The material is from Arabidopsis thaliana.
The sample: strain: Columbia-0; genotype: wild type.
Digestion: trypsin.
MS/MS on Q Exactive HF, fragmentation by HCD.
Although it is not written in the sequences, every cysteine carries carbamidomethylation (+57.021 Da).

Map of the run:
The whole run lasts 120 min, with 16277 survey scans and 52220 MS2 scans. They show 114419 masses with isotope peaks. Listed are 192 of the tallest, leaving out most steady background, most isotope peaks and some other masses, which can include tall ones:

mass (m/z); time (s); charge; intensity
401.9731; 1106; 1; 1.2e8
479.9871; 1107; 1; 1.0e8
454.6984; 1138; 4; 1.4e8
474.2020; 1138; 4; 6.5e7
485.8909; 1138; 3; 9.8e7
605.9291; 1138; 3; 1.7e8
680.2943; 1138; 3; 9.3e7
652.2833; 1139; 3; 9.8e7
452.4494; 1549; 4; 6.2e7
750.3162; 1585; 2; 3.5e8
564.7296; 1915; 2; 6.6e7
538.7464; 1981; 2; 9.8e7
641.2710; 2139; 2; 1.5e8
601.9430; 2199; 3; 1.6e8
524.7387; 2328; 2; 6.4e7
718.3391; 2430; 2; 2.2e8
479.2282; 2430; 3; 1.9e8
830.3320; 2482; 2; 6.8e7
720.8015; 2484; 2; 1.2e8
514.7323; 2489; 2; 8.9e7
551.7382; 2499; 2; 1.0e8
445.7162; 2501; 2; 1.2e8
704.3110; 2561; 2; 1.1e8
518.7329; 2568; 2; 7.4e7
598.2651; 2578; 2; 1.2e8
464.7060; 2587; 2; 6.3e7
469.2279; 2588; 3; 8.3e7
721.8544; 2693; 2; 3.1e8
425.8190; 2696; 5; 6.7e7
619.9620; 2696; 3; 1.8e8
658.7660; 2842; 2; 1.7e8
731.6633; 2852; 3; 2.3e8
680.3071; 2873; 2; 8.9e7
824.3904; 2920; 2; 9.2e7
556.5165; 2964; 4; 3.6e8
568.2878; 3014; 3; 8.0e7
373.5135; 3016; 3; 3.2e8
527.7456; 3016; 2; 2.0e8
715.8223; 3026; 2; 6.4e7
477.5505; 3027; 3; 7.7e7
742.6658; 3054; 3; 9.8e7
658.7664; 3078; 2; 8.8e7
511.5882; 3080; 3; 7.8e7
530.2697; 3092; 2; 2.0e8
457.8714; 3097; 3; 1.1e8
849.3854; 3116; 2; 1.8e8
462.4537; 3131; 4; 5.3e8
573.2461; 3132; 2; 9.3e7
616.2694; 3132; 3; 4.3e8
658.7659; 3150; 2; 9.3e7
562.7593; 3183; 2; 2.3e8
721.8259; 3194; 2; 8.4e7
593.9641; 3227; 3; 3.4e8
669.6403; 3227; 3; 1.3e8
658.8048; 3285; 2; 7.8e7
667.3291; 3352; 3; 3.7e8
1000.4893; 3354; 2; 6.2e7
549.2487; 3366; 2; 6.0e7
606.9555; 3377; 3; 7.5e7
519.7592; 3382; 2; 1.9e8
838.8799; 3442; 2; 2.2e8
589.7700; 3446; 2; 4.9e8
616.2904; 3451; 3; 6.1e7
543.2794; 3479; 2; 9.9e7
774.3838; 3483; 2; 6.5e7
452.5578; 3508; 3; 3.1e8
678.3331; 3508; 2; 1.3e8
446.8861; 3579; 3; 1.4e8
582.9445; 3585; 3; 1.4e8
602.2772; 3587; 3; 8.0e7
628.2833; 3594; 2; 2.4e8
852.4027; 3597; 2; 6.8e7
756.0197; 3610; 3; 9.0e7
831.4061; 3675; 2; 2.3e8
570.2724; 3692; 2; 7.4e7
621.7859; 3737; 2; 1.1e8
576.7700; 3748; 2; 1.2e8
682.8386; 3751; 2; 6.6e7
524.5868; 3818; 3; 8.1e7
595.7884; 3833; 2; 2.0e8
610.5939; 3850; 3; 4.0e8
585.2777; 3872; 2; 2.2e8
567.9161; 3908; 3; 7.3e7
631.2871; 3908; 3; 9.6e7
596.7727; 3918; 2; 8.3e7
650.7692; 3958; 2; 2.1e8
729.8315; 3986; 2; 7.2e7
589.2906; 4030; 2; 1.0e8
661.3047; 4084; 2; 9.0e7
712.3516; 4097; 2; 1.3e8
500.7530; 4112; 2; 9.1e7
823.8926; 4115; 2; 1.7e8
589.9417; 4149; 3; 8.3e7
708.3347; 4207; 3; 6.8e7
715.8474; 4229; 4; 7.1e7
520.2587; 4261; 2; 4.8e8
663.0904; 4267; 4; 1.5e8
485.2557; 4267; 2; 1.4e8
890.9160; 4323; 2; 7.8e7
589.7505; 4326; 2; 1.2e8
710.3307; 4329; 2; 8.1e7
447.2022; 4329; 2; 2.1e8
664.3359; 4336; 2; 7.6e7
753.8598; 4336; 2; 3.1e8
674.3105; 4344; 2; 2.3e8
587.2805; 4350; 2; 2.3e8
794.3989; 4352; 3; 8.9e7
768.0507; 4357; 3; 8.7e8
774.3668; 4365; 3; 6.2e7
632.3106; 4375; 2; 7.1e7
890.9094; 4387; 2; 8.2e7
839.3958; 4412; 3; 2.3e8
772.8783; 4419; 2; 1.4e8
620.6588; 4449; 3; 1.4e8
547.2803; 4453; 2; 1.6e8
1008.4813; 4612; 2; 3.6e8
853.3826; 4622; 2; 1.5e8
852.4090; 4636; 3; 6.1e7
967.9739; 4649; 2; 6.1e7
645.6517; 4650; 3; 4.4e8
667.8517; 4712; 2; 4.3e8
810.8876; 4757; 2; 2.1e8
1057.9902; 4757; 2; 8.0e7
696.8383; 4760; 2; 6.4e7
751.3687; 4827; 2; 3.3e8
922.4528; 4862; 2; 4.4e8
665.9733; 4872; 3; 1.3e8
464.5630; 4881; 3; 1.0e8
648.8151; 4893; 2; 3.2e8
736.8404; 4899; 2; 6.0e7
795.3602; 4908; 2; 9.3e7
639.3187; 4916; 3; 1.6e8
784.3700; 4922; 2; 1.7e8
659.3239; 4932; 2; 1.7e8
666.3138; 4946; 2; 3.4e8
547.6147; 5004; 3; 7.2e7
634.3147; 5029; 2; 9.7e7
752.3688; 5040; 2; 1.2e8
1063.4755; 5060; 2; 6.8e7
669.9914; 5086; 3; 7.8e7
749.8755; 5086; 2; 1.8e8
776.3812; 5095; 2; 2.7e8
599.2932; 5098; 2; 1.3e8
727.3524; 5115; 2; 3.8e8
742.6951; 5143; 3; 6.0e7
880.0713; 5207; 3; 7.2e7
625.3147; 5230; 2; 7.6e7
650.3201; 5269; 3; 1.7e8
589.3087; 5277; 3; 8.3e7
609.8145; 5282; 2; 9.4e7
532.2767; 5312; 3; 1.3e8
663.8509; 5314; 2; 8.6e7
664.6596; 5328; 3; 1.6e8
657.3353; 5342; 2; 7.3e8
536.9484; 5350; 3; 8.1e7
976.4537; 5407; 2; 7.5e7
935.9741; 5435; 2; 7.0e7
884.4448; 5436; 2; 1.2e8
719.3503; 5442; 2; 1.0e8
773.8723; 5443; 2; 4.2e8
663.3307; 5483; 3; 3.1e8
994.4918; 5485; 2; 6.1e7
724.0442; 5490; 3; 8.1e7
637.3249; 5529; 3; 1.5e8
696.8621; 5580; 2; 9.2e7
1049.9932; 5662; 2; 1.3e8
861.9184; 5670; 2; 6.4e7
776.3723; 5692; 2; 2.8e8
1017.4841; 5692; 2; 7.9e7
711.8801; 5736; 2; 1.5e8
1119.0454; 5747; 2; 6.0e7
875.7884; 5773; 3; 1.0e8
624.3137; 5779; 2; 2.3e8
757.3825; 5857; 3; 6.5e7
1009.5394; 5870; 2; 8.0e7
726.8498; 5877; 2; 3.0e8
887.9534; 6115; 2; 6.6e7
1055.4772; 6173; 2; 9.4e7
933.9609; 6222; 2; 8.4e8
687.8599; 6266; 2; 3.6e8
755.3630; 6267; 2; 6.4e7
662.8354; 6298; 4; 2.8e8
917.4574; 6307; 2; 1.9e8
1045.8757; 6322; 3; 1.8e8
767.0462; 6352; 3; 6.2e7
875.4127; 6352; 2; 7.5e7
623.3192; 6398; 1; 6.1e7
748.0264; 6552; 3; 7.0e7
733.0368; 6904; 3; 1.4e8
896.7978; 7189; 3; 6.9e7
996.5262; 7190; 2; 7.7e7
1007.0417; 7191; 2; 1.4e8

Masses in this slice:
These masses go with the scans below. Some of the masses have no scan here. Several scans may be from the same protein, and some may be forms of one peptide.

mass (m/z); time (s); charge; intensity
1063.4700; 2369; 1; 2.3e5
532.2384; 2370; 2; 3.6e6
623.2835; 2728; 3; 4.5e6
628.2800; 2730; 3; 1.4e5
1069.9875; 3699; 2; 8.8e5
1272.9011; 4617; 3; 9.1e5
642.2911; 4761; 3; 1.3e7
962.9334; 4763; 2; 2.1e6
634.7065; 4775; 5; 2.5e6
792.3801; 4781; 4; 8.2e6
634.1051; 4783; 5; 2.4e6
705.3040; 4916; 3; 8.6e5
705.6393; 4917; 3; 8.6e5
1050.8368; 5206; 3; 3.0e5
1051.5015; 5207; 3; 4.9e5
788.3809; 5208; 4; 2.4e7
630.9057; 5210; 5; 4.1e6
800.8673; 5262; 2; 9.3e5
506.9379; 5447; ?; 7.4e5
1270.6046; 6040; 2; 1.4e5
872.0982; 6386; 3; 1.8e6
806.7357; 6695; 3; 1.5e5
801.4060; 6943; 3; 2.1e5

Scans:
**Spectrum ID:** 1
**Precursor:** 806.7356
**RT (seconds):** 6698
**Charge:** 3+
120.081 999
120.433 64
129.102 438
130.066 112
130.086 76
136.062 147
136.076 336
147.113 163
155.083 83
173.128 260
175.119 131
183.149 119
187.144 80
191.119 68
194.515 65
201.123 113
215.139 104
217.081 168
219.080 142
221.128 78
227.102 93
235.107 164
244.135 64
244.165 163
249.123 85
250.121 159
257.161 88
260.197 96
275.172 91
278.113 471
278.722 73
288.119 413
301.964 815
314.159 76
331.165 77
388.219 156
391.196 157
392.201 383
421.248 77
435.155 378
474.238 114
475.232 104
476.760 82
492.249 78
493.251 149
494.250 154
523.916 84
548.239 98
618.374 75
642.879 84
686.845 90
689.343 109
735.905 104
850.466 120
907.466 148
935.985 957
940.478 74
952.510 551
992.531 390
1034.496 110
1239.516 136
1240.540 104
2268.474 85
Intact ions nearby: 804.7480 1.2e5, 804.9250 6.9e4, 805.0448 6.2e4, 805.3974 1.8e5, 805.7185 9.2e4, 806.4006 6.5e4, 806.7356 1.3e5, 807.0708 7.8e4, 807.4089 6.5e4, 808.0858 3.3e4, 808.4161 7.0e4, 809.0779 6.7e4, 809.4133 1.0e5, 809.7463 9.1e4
Peak assignments: 175.119 y1 | 642.879 y10(2+) | 735.905 y12(2+) | 907.466 y15(2+) | 935.985 y16(2+) | 992.531 y17(2+) | 217.081 b2 | 288.119 b3 | 435.155 b4 | 548.239 b5 | 136.076 immonium Y
Possible sequences:
1) TDAM[+15.9949]LGDDIADLLPELRPYQR (good)
From: RING-finger, DEAD-like helicase, PHD and SNF2 domain-containing protein (At2g40770, F4II36)

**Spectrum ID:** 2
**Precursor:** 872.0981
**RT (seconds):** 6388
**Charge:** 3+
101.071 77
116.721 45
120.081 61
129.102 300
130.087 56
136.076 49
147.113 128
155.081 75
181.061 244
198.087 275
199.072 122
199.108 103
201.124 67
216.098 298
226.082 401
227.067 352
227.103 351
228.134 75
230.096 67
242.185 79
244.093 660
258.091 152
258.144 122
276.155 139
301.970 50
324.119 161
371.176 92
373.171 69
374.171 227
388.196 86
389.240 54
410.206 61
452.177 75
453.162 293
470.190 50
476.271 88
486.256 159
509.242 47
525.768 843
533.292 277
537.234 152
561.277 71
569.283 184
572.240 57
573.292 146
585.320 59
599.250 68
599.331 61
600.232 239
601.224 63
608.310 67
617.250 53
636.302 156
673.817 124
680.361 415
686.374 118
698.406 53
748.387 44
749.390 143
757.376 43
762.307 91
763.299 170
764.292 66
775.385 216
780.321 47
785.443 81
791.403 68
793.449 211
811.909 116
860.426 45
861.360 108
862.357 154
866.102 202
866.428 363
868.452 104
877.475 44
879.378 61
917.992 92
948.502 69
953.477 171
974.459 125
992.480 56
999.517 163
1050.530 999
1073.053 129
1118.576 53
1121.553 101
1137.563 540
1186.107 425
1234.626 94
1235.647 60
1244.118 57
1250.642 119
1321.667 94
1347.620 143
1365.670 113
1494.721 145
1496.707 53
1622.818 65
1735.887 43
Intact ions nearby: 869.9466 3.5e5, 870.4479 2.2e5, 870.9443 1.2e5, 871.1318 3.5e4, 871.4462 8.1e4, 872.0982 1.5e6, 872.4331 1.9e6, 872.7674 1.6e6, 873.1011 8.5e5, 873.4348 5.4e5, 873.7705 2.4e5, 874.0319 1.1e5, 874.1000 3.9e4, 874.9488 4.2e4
Peak assignments: 147.113 y1 | 276.155 y2 | 389.240 y3 | 476.271 y4 | 533.292 y5 | 680.361 y6 | 793.449 y7 | 953.477 y8 | 1050.530 y9 | 525.768 y9(2+) | 1137.563 y10 | 569.283 y10(2+) | 1250.642 y11 | 1365.670 y12 | 1494.721 y13 | 1622.818 y14 | 811.909 y14(2+) | 1735.887 y15 | 868.452 y15(2+) | 917.992 y16(2+) | 999.517 y17(2+) | 1073.053 y18(2+) | 1186.107 y20(2+) | 244.093 b2 | 470.190 b4 | 617.250 b5 | 780.321 b6 | 879.378 b7 | 992.480 b8 | 129.102 y1-H2O | 130.087 y1-NH3 | 258.144 y2-H2O | 226.082 b2-H2O | 227.067 b2-NH3 | 324.119 b3-NH3 | 452.177 b4-H2O | 453.162 b4-NH3 | 599.250 b5-H2O | 600.232 b5-NH3 | 762.307 b6-H2O | 763.299 b6-NH3 | 862.357 b7-NH3 | 974.459 b8-H2O | 1347.620 b11-NH3 | 673.817 b11-H2O(2+) | 101.071 a1 | 216.098 a2 | 866.102 precursor-H2O(3+) | 866.428 precursor-NH3(3+) | 199.108 int. PE-CO | 201.124 int. IS | 227.103 int. PE | 230.096 int. PC-CO | 242.185 int. LK | 258.091 int. PC | 371.176 int. PCI | 373.171 int. KED | 374.171 int. PEF | 410.206 int. FYV | 486.256 int. LKED | 537.234 int. PEFY | 636.302 int. PEFYV | 749.390 int. PEFYVL | 120.081 immonium F | 136.076 immonium Y
Possible sequences:
1) QDPEFYVLKEDISPCIFGSIEK (firm)
From: UDP-D-apiose/UDP-D-xylose synthase 2 (AXS2, Q9SGE0)

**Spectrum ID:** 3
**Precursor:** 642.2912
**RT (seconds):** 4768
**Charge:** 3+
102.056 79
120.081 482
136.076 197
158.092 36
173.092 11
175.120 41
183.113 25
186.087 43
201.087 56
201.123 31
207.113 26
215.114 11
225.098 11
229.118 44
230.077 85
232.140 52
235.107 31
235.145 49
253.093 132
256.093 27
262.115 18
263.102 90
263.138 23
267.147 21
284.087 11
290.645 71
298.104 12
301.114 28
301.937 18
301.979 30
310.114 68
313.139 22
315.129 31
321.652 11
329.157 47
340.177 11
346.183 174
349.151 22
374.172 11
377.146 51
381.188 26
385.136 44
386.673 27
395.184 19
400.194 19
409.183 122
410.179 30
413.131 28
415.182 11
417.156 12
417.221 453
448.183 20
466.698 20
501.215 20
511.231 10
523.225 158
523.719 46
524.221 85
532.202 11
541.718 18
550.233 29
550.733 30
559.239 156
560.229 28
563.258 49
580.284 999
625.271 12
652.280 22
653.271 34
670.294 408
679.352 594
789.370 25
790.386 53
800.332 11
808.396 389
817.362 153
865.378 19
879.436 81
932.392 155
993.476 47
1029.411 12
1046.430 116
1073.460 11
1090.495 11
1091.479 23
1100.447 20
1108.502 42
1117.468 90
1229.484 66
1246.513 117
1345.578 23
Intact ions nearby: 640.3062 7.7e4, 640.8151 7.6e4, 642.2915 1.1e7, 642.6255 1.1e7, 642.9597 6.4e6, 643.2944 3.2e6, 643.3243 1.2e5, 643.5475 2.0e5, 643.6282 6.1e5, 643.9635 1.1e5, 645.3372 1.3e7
Peak assignments: 175.120 y1 | 232.140 y2 | 346.183 y3 | 417.221 y4 | 580.284 y5 | 290.645 y5(2+) | 679.352 y6 | 340.177 y6(2+) | 808.396 y7 | 879.436 y8 | 993.476 y9 | 1108.502 y10 | 253.093 b2 | 310.114 b3 | 409.183 b4 | 523.225 b5 | 262.115 b5(2+) | 670.294 b6 | 817.362 b7 | 932.392 b8 | 466.698 b8(2+) | 1046.430 b9 | 523.719 b9(2+) | 1117.468 b10 | 559.239 b10(2+) | 1246.513 b11 | 1345.578 b12 | 158.092 y1-NH3 | 215.114 y2-NH3 | 329.157 y3-NH3 | 400.194 y4-NH3 | 563.258 y5-NH3 | 790.386 y7-H2O | 1090.495 y10-H2O | 1091.479 y10-NH3 | 652.280 b6-H2O | 653.271 b6-NH3 | 800.332 b7-NH3 | 1029.411 b9-NH3 | 1100.447 b10-NH3 | 550.233 b10-H2O(2+) | 1229.484 b11-NH3 | 225.098 a2 | 381.188 a4 | 789.370 a7 | 173.092 int. AE-CO | 186.087 int. NA | 201.087 int. AE | 201.123 int. EV-CO | 207.113 int. YA-CO | 229.118 int. EV | 230.077 int. DN | 235.107 int. YA | 235.145 int. VY-CO | 263.102 int. FD | 263.138 int. VY | 301.114 int. DNA | 315.129 int. NAE | 349.151 int. YAN | 377.146 int. FDN | 448.183 int. FDNA | 102.056 immonium E | 120.081 immonium F | 136.076 immonium Y | 550.733 b10-H2O(2+) iso1
Possible sequences:
1) DHGVNFFDNAEVYANGR (firm)
From: Probable voltage-gated potassium channel subunit beta (KAB1, O23016)

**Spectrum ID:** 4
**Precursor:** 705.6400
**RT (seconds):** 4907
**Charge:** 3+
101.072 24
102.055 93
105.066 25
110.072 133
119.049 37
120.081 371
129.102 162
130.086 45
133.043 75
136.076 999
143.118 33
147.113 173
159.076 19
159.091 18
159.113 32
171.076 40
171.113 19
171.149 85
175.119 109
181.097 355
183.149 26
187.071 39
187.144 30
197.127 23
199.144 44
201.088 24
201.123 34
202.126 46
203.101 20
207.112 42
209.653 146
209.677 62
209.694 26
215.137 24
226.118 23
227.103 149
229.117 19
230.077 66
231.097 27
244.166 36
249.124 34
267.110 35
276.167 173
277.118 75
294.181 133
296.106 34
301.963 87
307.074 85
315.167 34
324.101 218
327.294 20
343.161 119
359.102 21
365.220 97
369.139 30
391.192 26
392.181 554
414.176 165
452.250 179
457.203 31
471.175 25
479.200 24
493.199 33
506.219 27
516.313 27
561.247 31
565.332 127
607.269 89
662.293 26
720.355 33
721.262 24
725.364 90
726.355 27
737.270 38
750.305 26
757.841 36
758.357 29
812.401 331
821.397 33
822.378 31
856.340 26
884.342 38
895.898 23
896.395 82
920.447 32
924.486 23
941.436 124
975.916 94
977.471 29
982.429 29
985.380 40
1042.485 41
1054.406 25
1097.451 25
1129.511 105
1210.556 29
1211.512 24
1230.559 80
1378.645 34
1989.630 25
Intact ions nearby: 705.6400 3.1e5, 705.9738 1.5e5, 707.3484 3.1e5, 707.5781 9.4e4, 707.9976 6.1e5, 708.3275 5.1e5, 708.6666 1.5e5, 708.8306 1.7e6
Peak assignments: 147.113 y1 | 294.181 y2 | 365.220 y3 | 452.250 y4 | 565.332 y5 | 725.364 y6 | 812.401 y7 | 941.436 y8 | 1042.485 y9 | 1129.511 y10 | 1230.559 y11 | 757.841 y13(2+) | 822.378 y14(2+) | 895.898 y15(2+) | 975.916 y16(2+) | 324.101 b2 | 471.175 b3 | 737.270 b5 | 369.139 b5(2+) | 884.342 b6 | 985.380 b7 | 493.199 b7(2+) | 129.102 y1-H2O | 130.086 y1-NH3 | 607.269 y11-NH3(2+) | 1054.406 b8-H2O | 296.106 a2 | 856.340 a6 | 159.076 int. SA | 201.123 int. LS | 203.101 int. TE-CO | 231.097 int. TE | 249.124 int. FT | 267.110 int. EH | 277.118 int. FE | 414.176 int. FEH | 561.247 int. FEHF | 102.055 immonium E | 110.072 immonium H | 120.081 immonium F | 133.043 immonium C(cam) | 136.076 immonium Y | 896.395 y15(2+) iso1
Possible sequences:
1) YCFEHFTSTESCLSAFK isolated at M+1 (firm)
From: F7F22.1 (Q9SHN9)

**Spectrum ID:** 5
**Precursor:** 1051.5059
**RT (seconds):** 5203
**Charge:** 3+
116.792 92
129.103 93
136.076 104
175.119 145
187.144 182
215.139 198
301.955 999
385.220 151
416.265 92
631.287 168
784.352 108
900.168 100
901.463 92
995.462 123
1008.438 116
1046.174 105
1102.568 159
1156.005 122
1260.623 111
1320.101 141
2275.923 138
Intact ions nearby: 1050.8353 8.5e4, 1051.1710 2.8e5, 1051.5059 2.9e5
Peak assignments: 175.119 y1 | 1102.568 y10 | 1260.623 y21(2+) | 385.220 b3 | 631.287 b5 | 1008.438 b8 | 136.076 immonium Y
Possible sequences:
1) RLDMDYVDVLYCHRPDASTPIEETVR isolated at M+2 (tentative)
From: Probable voltage-gated potassium channel subunit beta (KAB1, O23016), if the peptide is right

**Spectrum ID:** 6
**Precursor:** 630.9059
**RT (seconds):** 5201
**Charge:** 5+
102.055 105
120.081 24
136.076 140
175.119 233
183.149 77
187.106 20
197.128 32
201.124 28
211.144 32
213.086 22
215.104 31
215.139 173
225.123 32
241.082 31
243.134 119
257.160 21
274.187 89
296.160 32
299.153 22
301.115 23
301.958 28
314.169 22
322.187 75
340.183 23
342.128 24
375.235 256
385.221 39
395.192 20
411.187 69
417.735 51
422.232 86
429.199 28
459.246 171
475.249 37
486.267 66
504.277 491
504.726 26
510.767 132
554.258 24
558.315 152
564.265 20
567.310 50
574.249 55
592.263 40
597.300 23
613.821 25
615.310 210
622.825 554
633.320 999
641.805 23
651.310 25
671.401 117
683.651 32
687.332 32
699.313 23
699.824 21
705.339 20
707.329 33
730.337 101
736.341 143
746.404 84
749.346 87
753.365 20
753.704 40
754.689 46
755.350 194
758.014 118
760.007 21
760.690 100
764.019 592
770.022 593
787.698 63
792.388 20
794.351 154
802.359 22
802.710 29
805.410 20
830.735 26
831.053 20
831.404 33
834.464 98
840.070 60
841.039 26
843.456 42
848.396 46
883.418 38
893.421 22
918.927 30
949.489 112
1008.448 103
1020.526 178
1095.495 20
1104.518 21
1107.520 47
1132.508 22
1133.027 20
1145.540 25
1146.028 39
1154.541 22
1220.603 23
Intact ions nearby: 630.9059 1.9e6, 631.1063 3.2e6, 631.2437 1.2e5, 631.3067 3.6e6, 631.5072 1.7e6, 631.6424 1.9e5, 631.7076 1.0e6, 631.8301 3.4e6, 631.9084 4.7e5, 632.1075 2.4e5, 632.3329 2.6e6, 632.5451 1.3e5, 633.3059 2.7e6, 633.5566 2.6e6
Peak assignments: 175.119 y1 | 274.187 y2 | 375.235 y3 | 504.277 y4 | 633.320 y5 | 746.404 y6 | 843.456 y7 | 422.232 y7(2+) | 753.365 y19(3+) | 385.221 b3 | 794.351 b6 | 893.421 b7 | 1008.448 b8 | 504.726 b8(2+) | 1107.520 b9 | 554.258 b9(2+) | 1220.603 b10 | 918.927 b14(2+) | 683.651 b16(3+) | 707.329 b17(3+) | 736.341 b18(3+) | 1154.541 b19(2+) | 770.022 b19(3+) | 840.070 b21(3+) | 257.160 y2-NH3 | 486.267 y4-H2O | 615.310 y5-H2O | 1095.495 b18-NH3(2+) | 1145.540 b19-H2O(2+) | 1146.028 b19-NH3(2+) | 183.149 int. PI-CO | 187.106 int. VD-CO | 201.124 int. TV | 211.144 int. PI | 213.086 int. PD | 215.104 int. VD | 215.139 int. IE-CO | 225.123 int. IE-H2O | 243.134 int. IE | 314.169 int. VDV | 102.055 immonium E | 136.076 immonium Y | 753.704 y19(3+) iso1
Possible sequences:
1) RLDMDYVDVLYCHRPDASTPIEETVR (firm)
From: Probable voltage-gated potassium channel subunit beta (KAB1, O23016)

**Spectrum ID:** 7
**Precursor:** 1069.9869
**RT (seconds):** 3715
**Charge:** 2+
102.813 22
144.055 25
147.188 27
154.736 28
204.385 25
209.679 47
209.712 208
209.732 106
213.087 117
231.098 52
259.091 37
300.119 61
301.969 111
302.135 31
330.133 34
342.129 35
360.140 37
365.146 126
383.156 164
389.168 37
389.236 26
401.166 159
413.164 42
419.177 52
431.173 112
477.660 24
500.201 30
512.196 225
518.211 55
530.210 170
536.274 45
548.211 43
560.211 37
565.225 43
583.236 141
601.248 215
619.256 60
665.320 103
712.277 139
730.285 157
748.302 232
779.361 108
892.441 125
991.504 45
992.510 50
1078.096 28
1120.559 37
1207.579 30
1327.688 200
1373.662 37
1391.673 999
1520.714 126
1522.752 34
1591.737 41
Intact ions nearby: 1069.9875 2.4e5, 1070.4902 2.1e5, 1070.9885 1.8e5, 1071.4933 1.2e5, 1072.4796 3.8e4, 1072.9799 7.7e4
Peak assignments: 389.236 y3 | 536.274 y4 | 665.320 y5 | 779.361 y6 | 892.441 y7 | 991.504 y8 | 1120.559 y9 | 1207.579 y10 | 1391.673 y12 | 1520.714 y13 | 1591.737 y14 | 231.098 b2 | 419.177 b4 | 548.211 b5 | 619.256 b6 | 748.302 b7 | 1373.662 y12-H2O | 213.087 b2-H2O | 300.119 b3-H2O | 401.166 b4-H2O | 530.210 b5-H2O | 601.248 b6-H2O | 730.285 b7-H2O | 302.135 int. TEA | 389.168 int. STEA | 992.510 y8 iso1
Possible sequences:
1) ETSTEAEPSSEVLNEM[+15.9949]IEK (firm)
From: Acetyl-coenzyme A carboxylase carboxyl transferase subunit alpha, chloroplastic (CAC3, Q9LD43)

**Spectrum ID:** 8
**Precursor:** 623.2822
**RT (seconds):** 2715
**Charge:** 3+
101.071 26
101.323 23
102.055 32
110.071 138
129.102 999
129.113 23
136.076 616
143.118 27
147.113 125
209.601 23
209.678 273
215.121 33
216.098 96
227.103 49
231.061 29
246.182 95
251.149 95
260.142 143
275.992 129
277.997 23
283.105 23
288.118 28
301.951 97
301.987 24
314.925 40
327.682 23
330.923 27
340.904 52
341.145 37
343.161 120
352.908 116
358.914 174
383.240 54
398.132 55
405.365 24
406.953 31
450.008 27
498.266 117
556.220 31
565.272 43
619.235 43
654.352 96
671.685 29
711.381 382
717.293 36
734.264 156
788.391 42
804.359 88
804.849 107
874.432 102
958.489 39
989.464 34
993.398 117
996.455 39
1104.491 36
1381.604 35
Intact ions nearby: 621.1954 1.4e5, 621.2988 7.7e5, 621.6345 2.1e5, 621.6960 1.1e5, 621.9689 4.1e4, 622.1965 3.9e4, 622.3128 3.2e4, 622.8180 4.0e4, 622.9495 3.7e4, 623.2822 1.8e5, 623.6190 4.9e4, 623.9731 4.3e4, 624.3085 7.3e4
Peak assignments: 147.113 y1 | 246.182 y2 | 383.240 y3 | 498.266 y4 | 654.352 y6 | 327.682 y6(2+) | 711.381 y7 | 874.432 y8 | 989.464 y9 | 1104.491 y10 | 1381.604 y12 | 804.359 y14(2+) | 260.142 b2 | 993.398 b8 | 129.102 y1-H2O | 341.145 int. PEN | 619.235 int. PENYD | 734.264 int. PENYDD | 102.055 immonium E | 110.071 immonium H | 136.076 immonium Y
Possible sequences:
1) MKPENYDDYGGVDHVK isolated at M+1 (firm)
From: F7F22.1 (Q9SHN9)

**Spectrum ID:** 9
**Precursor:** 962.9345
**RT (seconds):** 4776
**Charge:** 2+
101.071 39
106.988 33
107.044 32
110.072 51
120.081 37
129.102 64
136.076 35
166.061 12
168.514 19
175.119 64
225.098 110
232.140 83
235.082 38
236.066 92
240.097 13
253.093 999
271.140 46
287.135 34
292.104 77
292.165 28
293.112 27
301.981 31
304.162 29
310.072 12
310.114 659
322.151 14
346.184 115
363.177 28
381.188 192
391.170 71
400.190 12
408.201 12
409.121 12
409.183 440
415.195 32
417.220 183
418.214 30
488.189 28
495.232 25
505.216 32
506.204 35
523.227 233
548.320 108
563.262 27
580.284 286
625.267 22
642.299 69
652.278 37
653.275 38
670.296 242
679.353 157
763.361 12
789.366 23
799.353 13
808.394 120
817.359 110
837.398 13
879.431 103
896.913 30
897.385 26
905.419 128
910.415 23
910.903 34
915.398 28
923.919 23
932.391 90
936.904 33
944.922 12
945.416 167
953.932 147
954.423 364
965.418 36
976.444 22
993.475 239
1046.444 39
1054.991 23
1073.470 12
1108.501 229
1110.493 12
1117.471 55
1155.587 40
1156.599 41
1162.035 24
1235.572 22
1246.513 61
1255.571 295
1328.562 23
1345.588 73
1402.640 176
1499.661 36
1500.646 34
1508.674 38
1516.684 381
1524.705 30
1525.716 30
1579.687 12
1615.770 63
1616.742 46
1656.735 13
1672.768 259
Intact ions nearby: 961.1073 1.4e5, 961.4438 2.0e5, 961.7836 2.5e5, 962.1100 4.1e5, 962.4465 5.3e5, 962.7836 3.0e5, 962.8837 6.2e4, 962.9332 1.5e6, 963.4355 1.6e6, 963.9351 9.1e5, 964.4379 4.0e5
Same neutral mass as scan 3, in a different charge state and at about the same time. Shared peaks include that scan's y3, y4, y5, y6, y7, y8, y9 and y10.
Peak assignments: 175.119 y1 | 232.140 y2 | 346.184 y3 | 417.220 y4 | 580.284 y5 | 679.353 y6 | 808.394 y7 | 879.431 y8 | 993.475 y9 | 1108.501 y10 | 1255.571 y11 | 1402.640 y12 | 1516.684 y13 | 1672.768 y15 | 905.419 y16(2+) | 253.093 b2 | 310.114 b3 | 409.183 b4 | 523.227 b5 | 670.296 b6 | 817.359 b7 | 932.391 b8 | 1117.471 b10 | 1246.513 b11 | 1345.588 b12 | 1579.687 b14 | 400.190 y4-NH3 | 563.262 y5-NH3 | 976.444 y9-NH3 | 1499.661 y13-NH3 | 896.913 y16-NH3(2+) | 235.082 b2-H2O | 292.104 b3-H2O | 391.170 b4-H2O | 505.216 b5-H2O | 506.204 b5-NH3 | 652.278 b6-H2O | 653.275 b6-NH3 | 799.353 b7-H2O | 1328.562 b12-NH3 | 225.098 a2 | 381.188 a4 | 495.232 a5 | 642.299 a6 | 789.366 a7 | 953.932 precursor-H2O(2+) | 954.423 precursor-NH3(2+) | 271.140 int. GVN | 408.201 int. HGVN | 110.072 immonium H | 120.081 immonium F | 136.076 immonium Y
Possible sequences:
1) DHGVNFFDNAEVYANGR (firm)
From: Probable voltage-gated potassium channel subunit beta (KAB1, O23016)

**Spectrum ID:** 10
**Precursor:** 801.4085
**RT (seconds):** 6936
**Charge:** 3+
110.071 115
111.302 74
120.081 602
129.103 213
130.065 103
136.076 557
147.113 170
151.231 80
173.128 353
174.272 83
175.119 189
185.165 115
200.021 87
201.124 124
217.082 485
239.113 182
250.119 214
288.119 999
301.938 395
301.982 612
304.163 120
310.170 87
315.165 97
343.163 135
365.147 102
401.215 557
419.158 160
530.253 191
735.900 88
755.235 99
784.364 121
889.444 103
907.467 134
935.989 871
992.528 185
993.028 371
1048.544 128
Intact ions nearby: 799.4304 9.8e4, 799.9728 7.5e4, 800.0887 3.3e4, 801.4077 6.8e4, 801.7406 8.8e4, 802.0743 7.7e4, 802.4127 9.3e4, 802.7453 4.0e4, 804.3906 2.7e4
Against scan 1, this peptide measures about 15.98 Da lighter. The peaks in common include scan 1's b2, b3, y1, y12(2+), y15(2+), y16(2+) and y17(2+).
Peak assignments: 175.119 y1 | 735.900 y12(2+) | 907.467 y15(2+) | 935.989 y16(2+) | 992.528 y17(2+) | 217.082 b2 | 288.119 b3 | 419.158 b4 | 136.076 immonium Y | 993.028 y17(2+) iso1
Possible sequences:
1) TDAMLGDDIADLLPELRPYQR (good)
From: RING-finger, DEAD-like helicase, PHD and SNF2 domain-containing protein (At2g40770, F4II36)

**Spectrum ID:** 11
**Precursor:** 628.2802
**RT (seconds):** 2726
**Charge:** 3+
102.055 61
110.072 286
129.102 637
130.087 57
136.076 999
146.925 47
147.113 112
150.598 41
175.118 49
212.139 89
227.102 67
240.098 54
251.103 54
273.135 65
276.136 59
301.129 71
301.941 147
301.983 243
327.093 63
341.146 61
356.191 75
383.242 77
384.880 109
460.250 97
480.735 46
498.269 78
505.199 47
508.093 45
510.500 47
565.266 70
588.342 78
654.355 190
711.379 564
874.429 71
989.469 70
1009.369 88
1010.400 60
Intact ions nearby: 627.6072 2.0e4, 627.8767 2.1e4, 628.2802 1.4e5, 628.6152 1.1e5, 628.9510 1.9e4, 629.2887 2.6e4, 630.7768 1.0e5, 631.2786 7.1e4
Peak assignments: 147.113 y1 | 383.242 y3 | 498.269 y4 | 654.355 y6 | 711.379 y7 | 356.191 y7(2+) | 874.429 y8 | 989.469 y9 | 276.136 b2 | 505.199 b8(2+) | 129.102 y1-H2O | 130.087 y1-NH3 | 212.139 b2-CH4SO | 227.102 int. PE | 341.146 int. PEN | 102.055 immonium E | 110.072 immonium H | 136.076 immonium Y
Possible sequences:
1) M[+15.9949]KPENYDDYGGVDHVK (firm)
From: F7F22.1 (Q9SHN9)

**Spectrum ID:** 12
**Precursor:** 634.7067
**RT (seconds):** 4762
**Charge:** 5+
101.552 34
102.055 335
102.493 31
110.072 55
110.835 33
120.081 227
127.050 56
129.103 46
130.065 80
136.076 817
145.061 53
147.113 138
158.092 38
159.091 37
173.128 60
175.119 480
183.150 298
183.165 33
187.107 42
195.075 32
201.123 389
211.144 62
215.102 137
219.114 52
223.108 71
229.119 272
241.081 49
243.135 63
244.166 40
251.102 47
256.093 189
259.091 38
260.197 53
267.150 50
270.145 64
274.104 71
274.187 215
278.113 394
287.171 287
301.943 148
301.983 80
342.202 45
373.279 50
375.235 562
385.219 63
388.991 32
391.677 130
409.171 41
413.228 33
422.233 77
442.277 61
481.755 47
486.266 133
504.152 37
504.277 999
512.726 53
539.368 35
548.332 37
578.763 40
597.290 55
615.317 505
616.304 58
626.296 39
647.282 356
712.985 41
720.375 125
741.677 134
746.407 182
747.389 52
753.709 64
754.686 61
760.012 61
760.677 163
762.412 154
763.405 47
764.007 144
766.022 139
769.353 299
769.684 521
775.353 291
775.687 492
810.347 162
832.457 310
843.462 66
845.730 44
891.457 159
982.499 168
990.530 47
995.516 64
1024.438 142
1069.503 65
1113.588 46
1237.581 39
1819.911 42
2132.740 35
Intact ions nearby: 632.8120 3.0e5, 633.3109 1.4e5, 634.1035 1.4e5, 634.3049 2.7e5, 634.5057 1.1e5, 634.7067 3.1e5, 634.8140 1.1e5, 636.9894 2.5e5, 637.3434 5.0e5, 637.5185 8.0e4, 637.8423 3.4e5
Peak assignments: 175.119 y1 | 274.187 y2 | 375.235 y3 | 504.277 y4 | 746.407 y6 | 843.462 y7 | 422.233 y7(2+) | 385.219 b3 | 647.282 b5 | 810.347 b6 | 1024.438 b8 | 512.726 b8(2+) | 741.677 b18(3+) | 775.353 b19(3+) | 158.092 y1-NH3 | 486.266 y4-H2O | 615.317 y5-H2O | 413.228 y7-H2O(2+) | 173.128 int. TV-CO | 183.150 int. PI-CO | 187.107 int. VD-CO | 201.123 int. TV | 211.144 int. PI | 215.102 int. VD | 229.119 int. LD | 241.081 int. EE-H2O | 243.135 int. IE | 256.093 int. DAS-H2O | 259.091 int. EE | 274.104 int. DAS | 102.055 immonium E | 110.072 immonium H | 136.076 immonium Y | 775.687 b19(3+) iso1
Possible sequences:
1) RLDM[+15.9949]DYVDVLYCHRPDASTPIEETVR isolated at M+3 (good)
From: Probable voltage-gated potassium channel subunit beta (KAB1, O23016)

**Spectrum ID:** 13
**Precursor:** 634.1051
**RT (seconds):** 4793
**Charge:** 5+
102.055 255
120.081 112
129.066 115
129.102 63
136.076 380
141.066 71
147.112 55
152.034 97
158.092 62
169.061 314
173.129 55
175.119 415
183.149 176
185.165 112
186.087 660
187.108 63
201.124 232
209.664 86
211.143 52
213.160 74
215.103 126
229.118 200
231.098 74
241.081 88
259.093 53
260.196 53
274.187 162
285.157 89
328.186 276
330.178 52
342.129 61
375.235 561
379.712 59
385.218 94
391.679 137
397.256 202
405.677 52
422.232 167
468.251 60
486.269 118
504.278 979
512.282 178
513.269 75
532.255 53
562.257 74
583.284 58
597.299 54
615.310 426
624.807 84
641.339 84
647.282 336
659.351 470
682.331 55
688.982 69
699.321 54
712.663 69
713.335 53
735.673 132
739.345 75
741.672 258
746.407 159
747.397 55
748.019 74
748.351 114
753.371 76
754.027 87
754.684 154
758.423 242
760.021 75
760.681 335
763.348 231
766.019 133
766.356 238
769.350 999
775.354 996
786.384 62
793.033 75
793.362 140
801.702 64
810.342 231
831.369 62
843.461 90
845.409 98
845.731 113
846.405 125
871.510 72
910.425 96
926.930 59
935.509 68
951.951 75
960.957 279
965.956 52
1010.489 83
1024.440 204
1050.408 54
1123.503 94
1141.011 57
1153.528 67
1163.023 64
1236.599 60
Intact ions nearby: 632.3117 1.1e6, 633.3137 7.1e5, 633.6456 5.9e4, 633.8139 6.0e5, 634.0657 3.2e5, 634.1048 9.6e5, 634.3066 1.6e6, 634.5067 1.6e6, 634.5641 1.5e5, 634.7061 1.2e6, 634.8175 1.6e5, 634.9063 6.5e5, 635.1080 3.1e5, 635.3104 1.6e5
Relative to scan 6, the neutral mass is about 16.00 Da heavier. The peaks in common include that scan's y1, y2, y3, y4, y6, y7, y7(2+) and y19(3+). Moved by the same mass, divided by the ion's charge: scan 6's b6 to 810.342, b8 to 1024.440, b9 to 1123.503, b9(2+) to 562.257, b10 to 1236.599.
Peak assignments: 175.119 y1 | 274.187 y2 | 375.235 y3 | 504.278 y4 | 746.407 y6 | 843.461 y7 | 422.232 y7(2+) | 965.956 y16(2+) | 753.371 y19(3+) | 786.384 y20(3+) | 385.218 b3 | 532.255 b4 | 647.282 b5 | 810.342 b6 | 405.677 b6(2+) | 1024.440 b8 | 1123.503 b9 | 562.257 b9(2+) | 1236.599 b10 | 926.930 b14(2+) | 688.982 b16(3+) | 712.663 b17(3+) | 741.672 b18(3+) | 775.354 b19(3+) | 845.409 b21(3+) | 158.092 y1-NH3 | 486.269 y4-H2O | 615.310 y5-H2O | 583.284 b5-CH4SO | 1153.528 b19-H2O(2+) | 173.129 int. TV-CO | 183.149 int. PI-CO | 185.165 int. VL-CO | 187.108 int. VD-CO | 201.124 int. TV | 211.143 int. PI | 213.160 int. VL | 215.103 int. VD | 229.118 int. LD | 231.098 int. ET | 241.081 int. EE-H2O | 259.093 int. EE | 328.186 int. DVL | 102.055 immonium E | 136.076 immonium Y
Possible sequences:
1) RLDM[+15.9949]DYVDVLYCHRPDASTPIEETVR (firm)
From: Probable voltage-gated potassium channel subunit beta (KAB1, O23016)

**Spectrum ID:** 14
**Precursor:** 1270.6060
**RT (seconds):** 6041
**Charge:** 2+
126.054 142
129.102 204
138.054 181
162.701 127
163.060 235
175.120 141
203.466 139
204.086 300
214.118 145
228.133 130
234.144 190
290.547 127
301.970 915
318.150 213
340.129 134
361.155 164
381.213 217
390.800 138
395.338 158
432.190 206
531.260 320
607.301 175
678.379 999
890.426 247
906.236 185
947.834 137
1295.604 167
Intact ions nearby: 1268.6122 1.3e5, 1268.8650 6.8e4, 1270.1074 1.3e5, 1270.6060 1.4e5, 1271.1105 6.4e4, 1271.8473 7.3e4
Peak assignments: 234.144 y2 | 381.213 y3 | 678.379 y6 | 214.118 b3 | 361.155 b4 | 432.190 b5 | 531.260 b6 | 129.102 y1-H2O | 318.150 int. VM[+15.9949]A
Possible sequences:
1) GGVM[+15.9949]AVADGVSGWAEQDVDPSLFSK isolated at M+2 (good)
From: Probable protein phosphatase 2C 26 (At2g30170, O64730)

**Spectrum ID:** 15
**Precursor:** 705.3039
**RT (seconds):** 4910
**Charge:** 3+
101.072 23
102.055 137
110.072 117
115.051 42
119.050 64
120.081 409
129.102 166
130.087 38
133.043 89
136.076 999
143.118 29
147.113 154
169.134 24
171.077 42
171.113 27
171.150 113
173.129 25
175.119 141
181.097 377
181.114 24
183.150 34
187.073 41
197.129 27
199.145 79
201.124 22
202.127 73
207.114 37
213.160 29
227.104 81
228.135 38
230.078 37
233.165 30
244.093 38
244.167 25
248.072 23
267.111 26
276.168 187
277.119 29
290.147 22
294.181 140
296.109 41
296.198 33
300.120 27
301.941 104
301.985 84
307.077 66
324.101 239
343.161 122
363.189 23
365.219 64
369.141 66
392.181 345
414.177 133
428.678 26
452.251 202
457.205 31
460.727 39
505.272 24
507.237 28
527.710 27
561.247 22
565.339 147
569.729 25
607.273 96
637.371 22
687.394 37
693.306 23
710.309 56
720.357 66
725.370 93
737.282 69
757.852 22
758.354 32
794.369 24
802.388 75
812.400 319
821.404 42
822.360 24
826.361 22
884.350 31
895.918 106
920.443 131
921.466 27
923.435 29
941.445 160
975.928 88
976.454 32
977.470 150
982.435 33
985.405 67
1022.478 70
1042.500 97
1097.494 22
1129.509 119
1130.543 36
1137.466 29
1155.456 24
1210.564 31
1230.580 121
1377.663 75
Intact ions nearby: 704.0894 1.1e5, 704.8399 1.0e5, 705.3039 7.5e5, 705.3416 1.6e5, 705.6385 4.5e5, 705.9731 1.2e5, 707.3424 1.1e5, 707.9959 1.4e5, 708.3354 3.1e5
Peak assignments: 147.113 y1 | 294.181 y2 | 365.219 y3 | 452.251 y4 | 565.339 y5 | 725.370 y6 | 363.189 y6(2+) | 812.400 y7 | 941.445 y8 | 1042.500 y9 | 1129.509 y10 | 1230.580 y11 | 1377.663 y12 | 757.852 y13(2+) | 822.360 y14(2+) | 895.918 y15(2+) | 975.928 y16(2+) | 324.101 b2 | 737.282 b5 | 369.141 b5(2+) | 884.350 b6 | 985.405 b7 | 129.102 y1-H2O | 130.087 y1-NH3 | 923.435 y8-H2O | 607.273 y11-NH3(2+) | 527.710 b8-H2O(2+) | 1155.456 b9-H2O | 296.109 a2 | 173.129 int. LS-CO | 201.124 int. LS | 248.072 int. SC | 267.111 int. EH | 277.119 int. FE | 414.177 int. FEH | 561.247 int. FEHF | 102.055 immonium E | 110.072 immonium H | 120.081 immonium F | 133.043 immonium C(cam) | 136.076 immonium Y | 758.354 y13(2+) iso1
Possible sequences:
1) YCFEHFTSTESCLSAFK (firm)
From: F7F22.1 (Q9SHN9)

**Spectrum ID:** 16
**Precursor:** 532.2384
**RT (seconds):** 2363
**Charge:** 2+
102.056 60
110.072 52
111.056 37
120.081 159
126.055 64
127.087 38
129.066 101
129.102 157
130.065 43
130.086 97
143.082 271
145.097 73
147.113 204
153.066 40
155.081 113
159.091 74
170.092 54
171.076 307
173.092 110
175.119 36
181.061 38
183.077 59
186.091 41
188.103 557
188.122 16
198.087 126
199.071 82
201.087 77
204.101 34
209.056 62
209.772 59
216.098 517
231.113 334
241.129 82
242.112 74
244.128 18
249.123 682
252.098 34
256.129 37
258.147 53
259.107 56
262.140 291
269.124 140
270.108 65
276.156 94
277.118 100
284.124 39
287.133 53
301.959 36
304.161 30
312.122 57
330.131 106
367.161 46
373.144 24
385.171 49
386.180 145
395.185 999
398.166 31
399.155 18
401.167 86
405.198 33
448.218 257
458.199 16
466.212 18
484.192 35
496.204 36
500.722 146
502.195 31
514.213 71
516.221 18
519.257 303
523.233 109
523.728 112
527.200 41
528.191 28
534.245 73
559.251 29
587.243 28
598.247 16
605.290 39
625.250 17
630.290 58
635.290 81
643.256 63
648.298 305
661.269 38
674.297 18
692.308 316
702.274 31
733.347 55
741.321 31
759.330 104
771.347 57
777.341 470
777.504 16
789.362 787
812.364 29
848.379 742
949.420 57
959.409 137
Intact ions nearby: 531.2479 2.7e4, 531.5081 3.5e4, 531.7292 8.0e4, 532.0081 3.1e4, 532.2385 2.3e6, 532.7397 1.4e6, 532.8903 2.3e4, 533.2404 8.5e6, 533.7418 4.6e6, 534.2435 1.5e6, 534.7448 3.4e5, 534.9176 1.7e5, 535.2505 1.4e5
Peak assignments: 147.113 y1 | 262.140 y2 | 448.218 y3 | 519.257 y4 | 648.298 y5 | 777.341 y6 | 848.379 y7 | 949.420 y8 | 216.098 b2 | 287.133 b3 | 129.102 y1-H2O | 130.086 y1-NH3 | 244.128 y2-H2O | 630.290 y5-H2O | 759.330 y6-H2O | 466.212 y8-H2O(2+) | 198.087 b2-H2O | 199.071 b2-NH3 | 269.124 b3-H2O | 270.108 b3-NH3 | 398.166 b4-H2O | 399.155 b4-NH3 | 528.191 b5-NH3 | 598.247 b6-H2O | 188.103 a2 | 523.233 precursor-H2O(2+) | 523.728 precursor-NH3(2+) | 330.131 int. AEE | 401.167 int. AEEA | 502.195 int. EAWD | 102.056 immonium E | 159.091 immonium W
Possible sequences:
1) NTAEEAWDK (firm)
From: Uncharacterized protein At4g13230 (At4g13230, Q8LFD5)

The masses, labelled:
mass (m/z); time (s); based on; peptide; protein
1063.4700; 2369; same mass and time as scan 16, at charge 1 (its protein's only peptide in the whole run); NTAEEAWDK; At4g13230 (rests on one peptide)
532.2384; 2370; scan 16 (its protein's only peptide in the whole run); NTAEEAWDK; At4g13230 (rests on one peptide)
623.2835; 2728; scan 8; MKPENYDDYGGVDHVK isolated at M+1; F7F22.1 (Q9SHN9)
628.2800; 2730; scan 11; M[+15.9949]KPENYDDYGGVDHVK; F7F22.1 (Q9SHN9)
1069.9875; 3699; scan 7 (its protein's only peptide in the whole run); ETSTEAEPSSEVLNEM[+15.9949]IEK; CAC3 (rests on one peptide)
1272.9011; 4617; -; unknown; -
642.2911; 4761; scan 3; DHGVNFFDNAEVYANGR; KAB1
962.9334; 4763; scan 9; DHGVNFFDNAEVYANGR; KAB1
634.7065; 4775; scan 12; RLDM[+15.9949]DYVDVLYCHRPDASTPIEETVR isolated at M+3; KAB1
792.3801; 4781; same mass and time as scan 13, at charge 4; RLDM[+15.9949]DYVDVLYCHRPDASTPIEETVR; KAB1
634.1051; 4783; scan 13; RLDM[+15.9949]DYVDVLYCHRPDASTPIEETVR; KAB1
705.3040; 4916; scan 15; YCFEHFTSTESCLSAFK; F7F22.1 (Q9SHN9)
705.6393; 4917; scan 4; YCFEHFTSTESCLSAFK isolated at M+1; F7F22.1 (Q9SHN9)
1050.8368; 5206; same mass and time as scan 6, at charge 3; RLDMDYVDVLYCHRPDASTPIEETVR; KAB1
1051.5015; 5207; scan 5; RLDMDYVDVLYCHRPDASTPIEETVR isolated at M+2 (uncertain); KAB1, if the peptide is right
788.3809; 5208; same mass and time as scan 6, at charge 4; RLDMDYVDVLYCHRPDASTPIEETVR; KAB1
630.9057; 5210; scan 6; RLDMDYVDVLYCHRPDASTPIEETVR; KAB1
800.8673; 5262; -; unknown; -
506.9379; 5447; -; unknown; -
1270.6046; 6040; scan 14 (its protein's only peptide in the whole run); GGVM[+15.9949]AVADGVSGWAEQDVDPSLFSK isolated at M+2; At2g30170 (rests on one peptide)
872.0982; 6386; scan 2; QDPEFYVLKEDISPCIFGSIEK; AXS2
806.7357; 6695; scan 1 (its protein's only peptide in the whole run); TDAM[+15.9949]LGDDIADLLPELRPYQR; RING-finger, DEAD-like helicase, PHD and SNF2 domain-containing protein (F4II36) (rests on one peptide)
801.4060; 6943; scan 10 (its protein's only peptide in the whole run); TDAMLGDDIADLLPELRPYQR; RING-finger, DEAD-like helicase, PHD and SNF2 domain-containing protein (F4II36) (rests on one peptide)

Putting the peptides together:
- Scans 3, 6, 9, 12 and 13: 2 peptides of Probable voltage-gated potassium channel subunit beta (KAB1, O23016). These scans cover residues 42-58 and 110-135 of its 328 residues. Scan 5 may belong here too.
- Scans 4, 8, 11 and 15: 2 peptides of F7F22.1 (Q9SHN9). These scans cover residues 468-500 of its 1275 residues.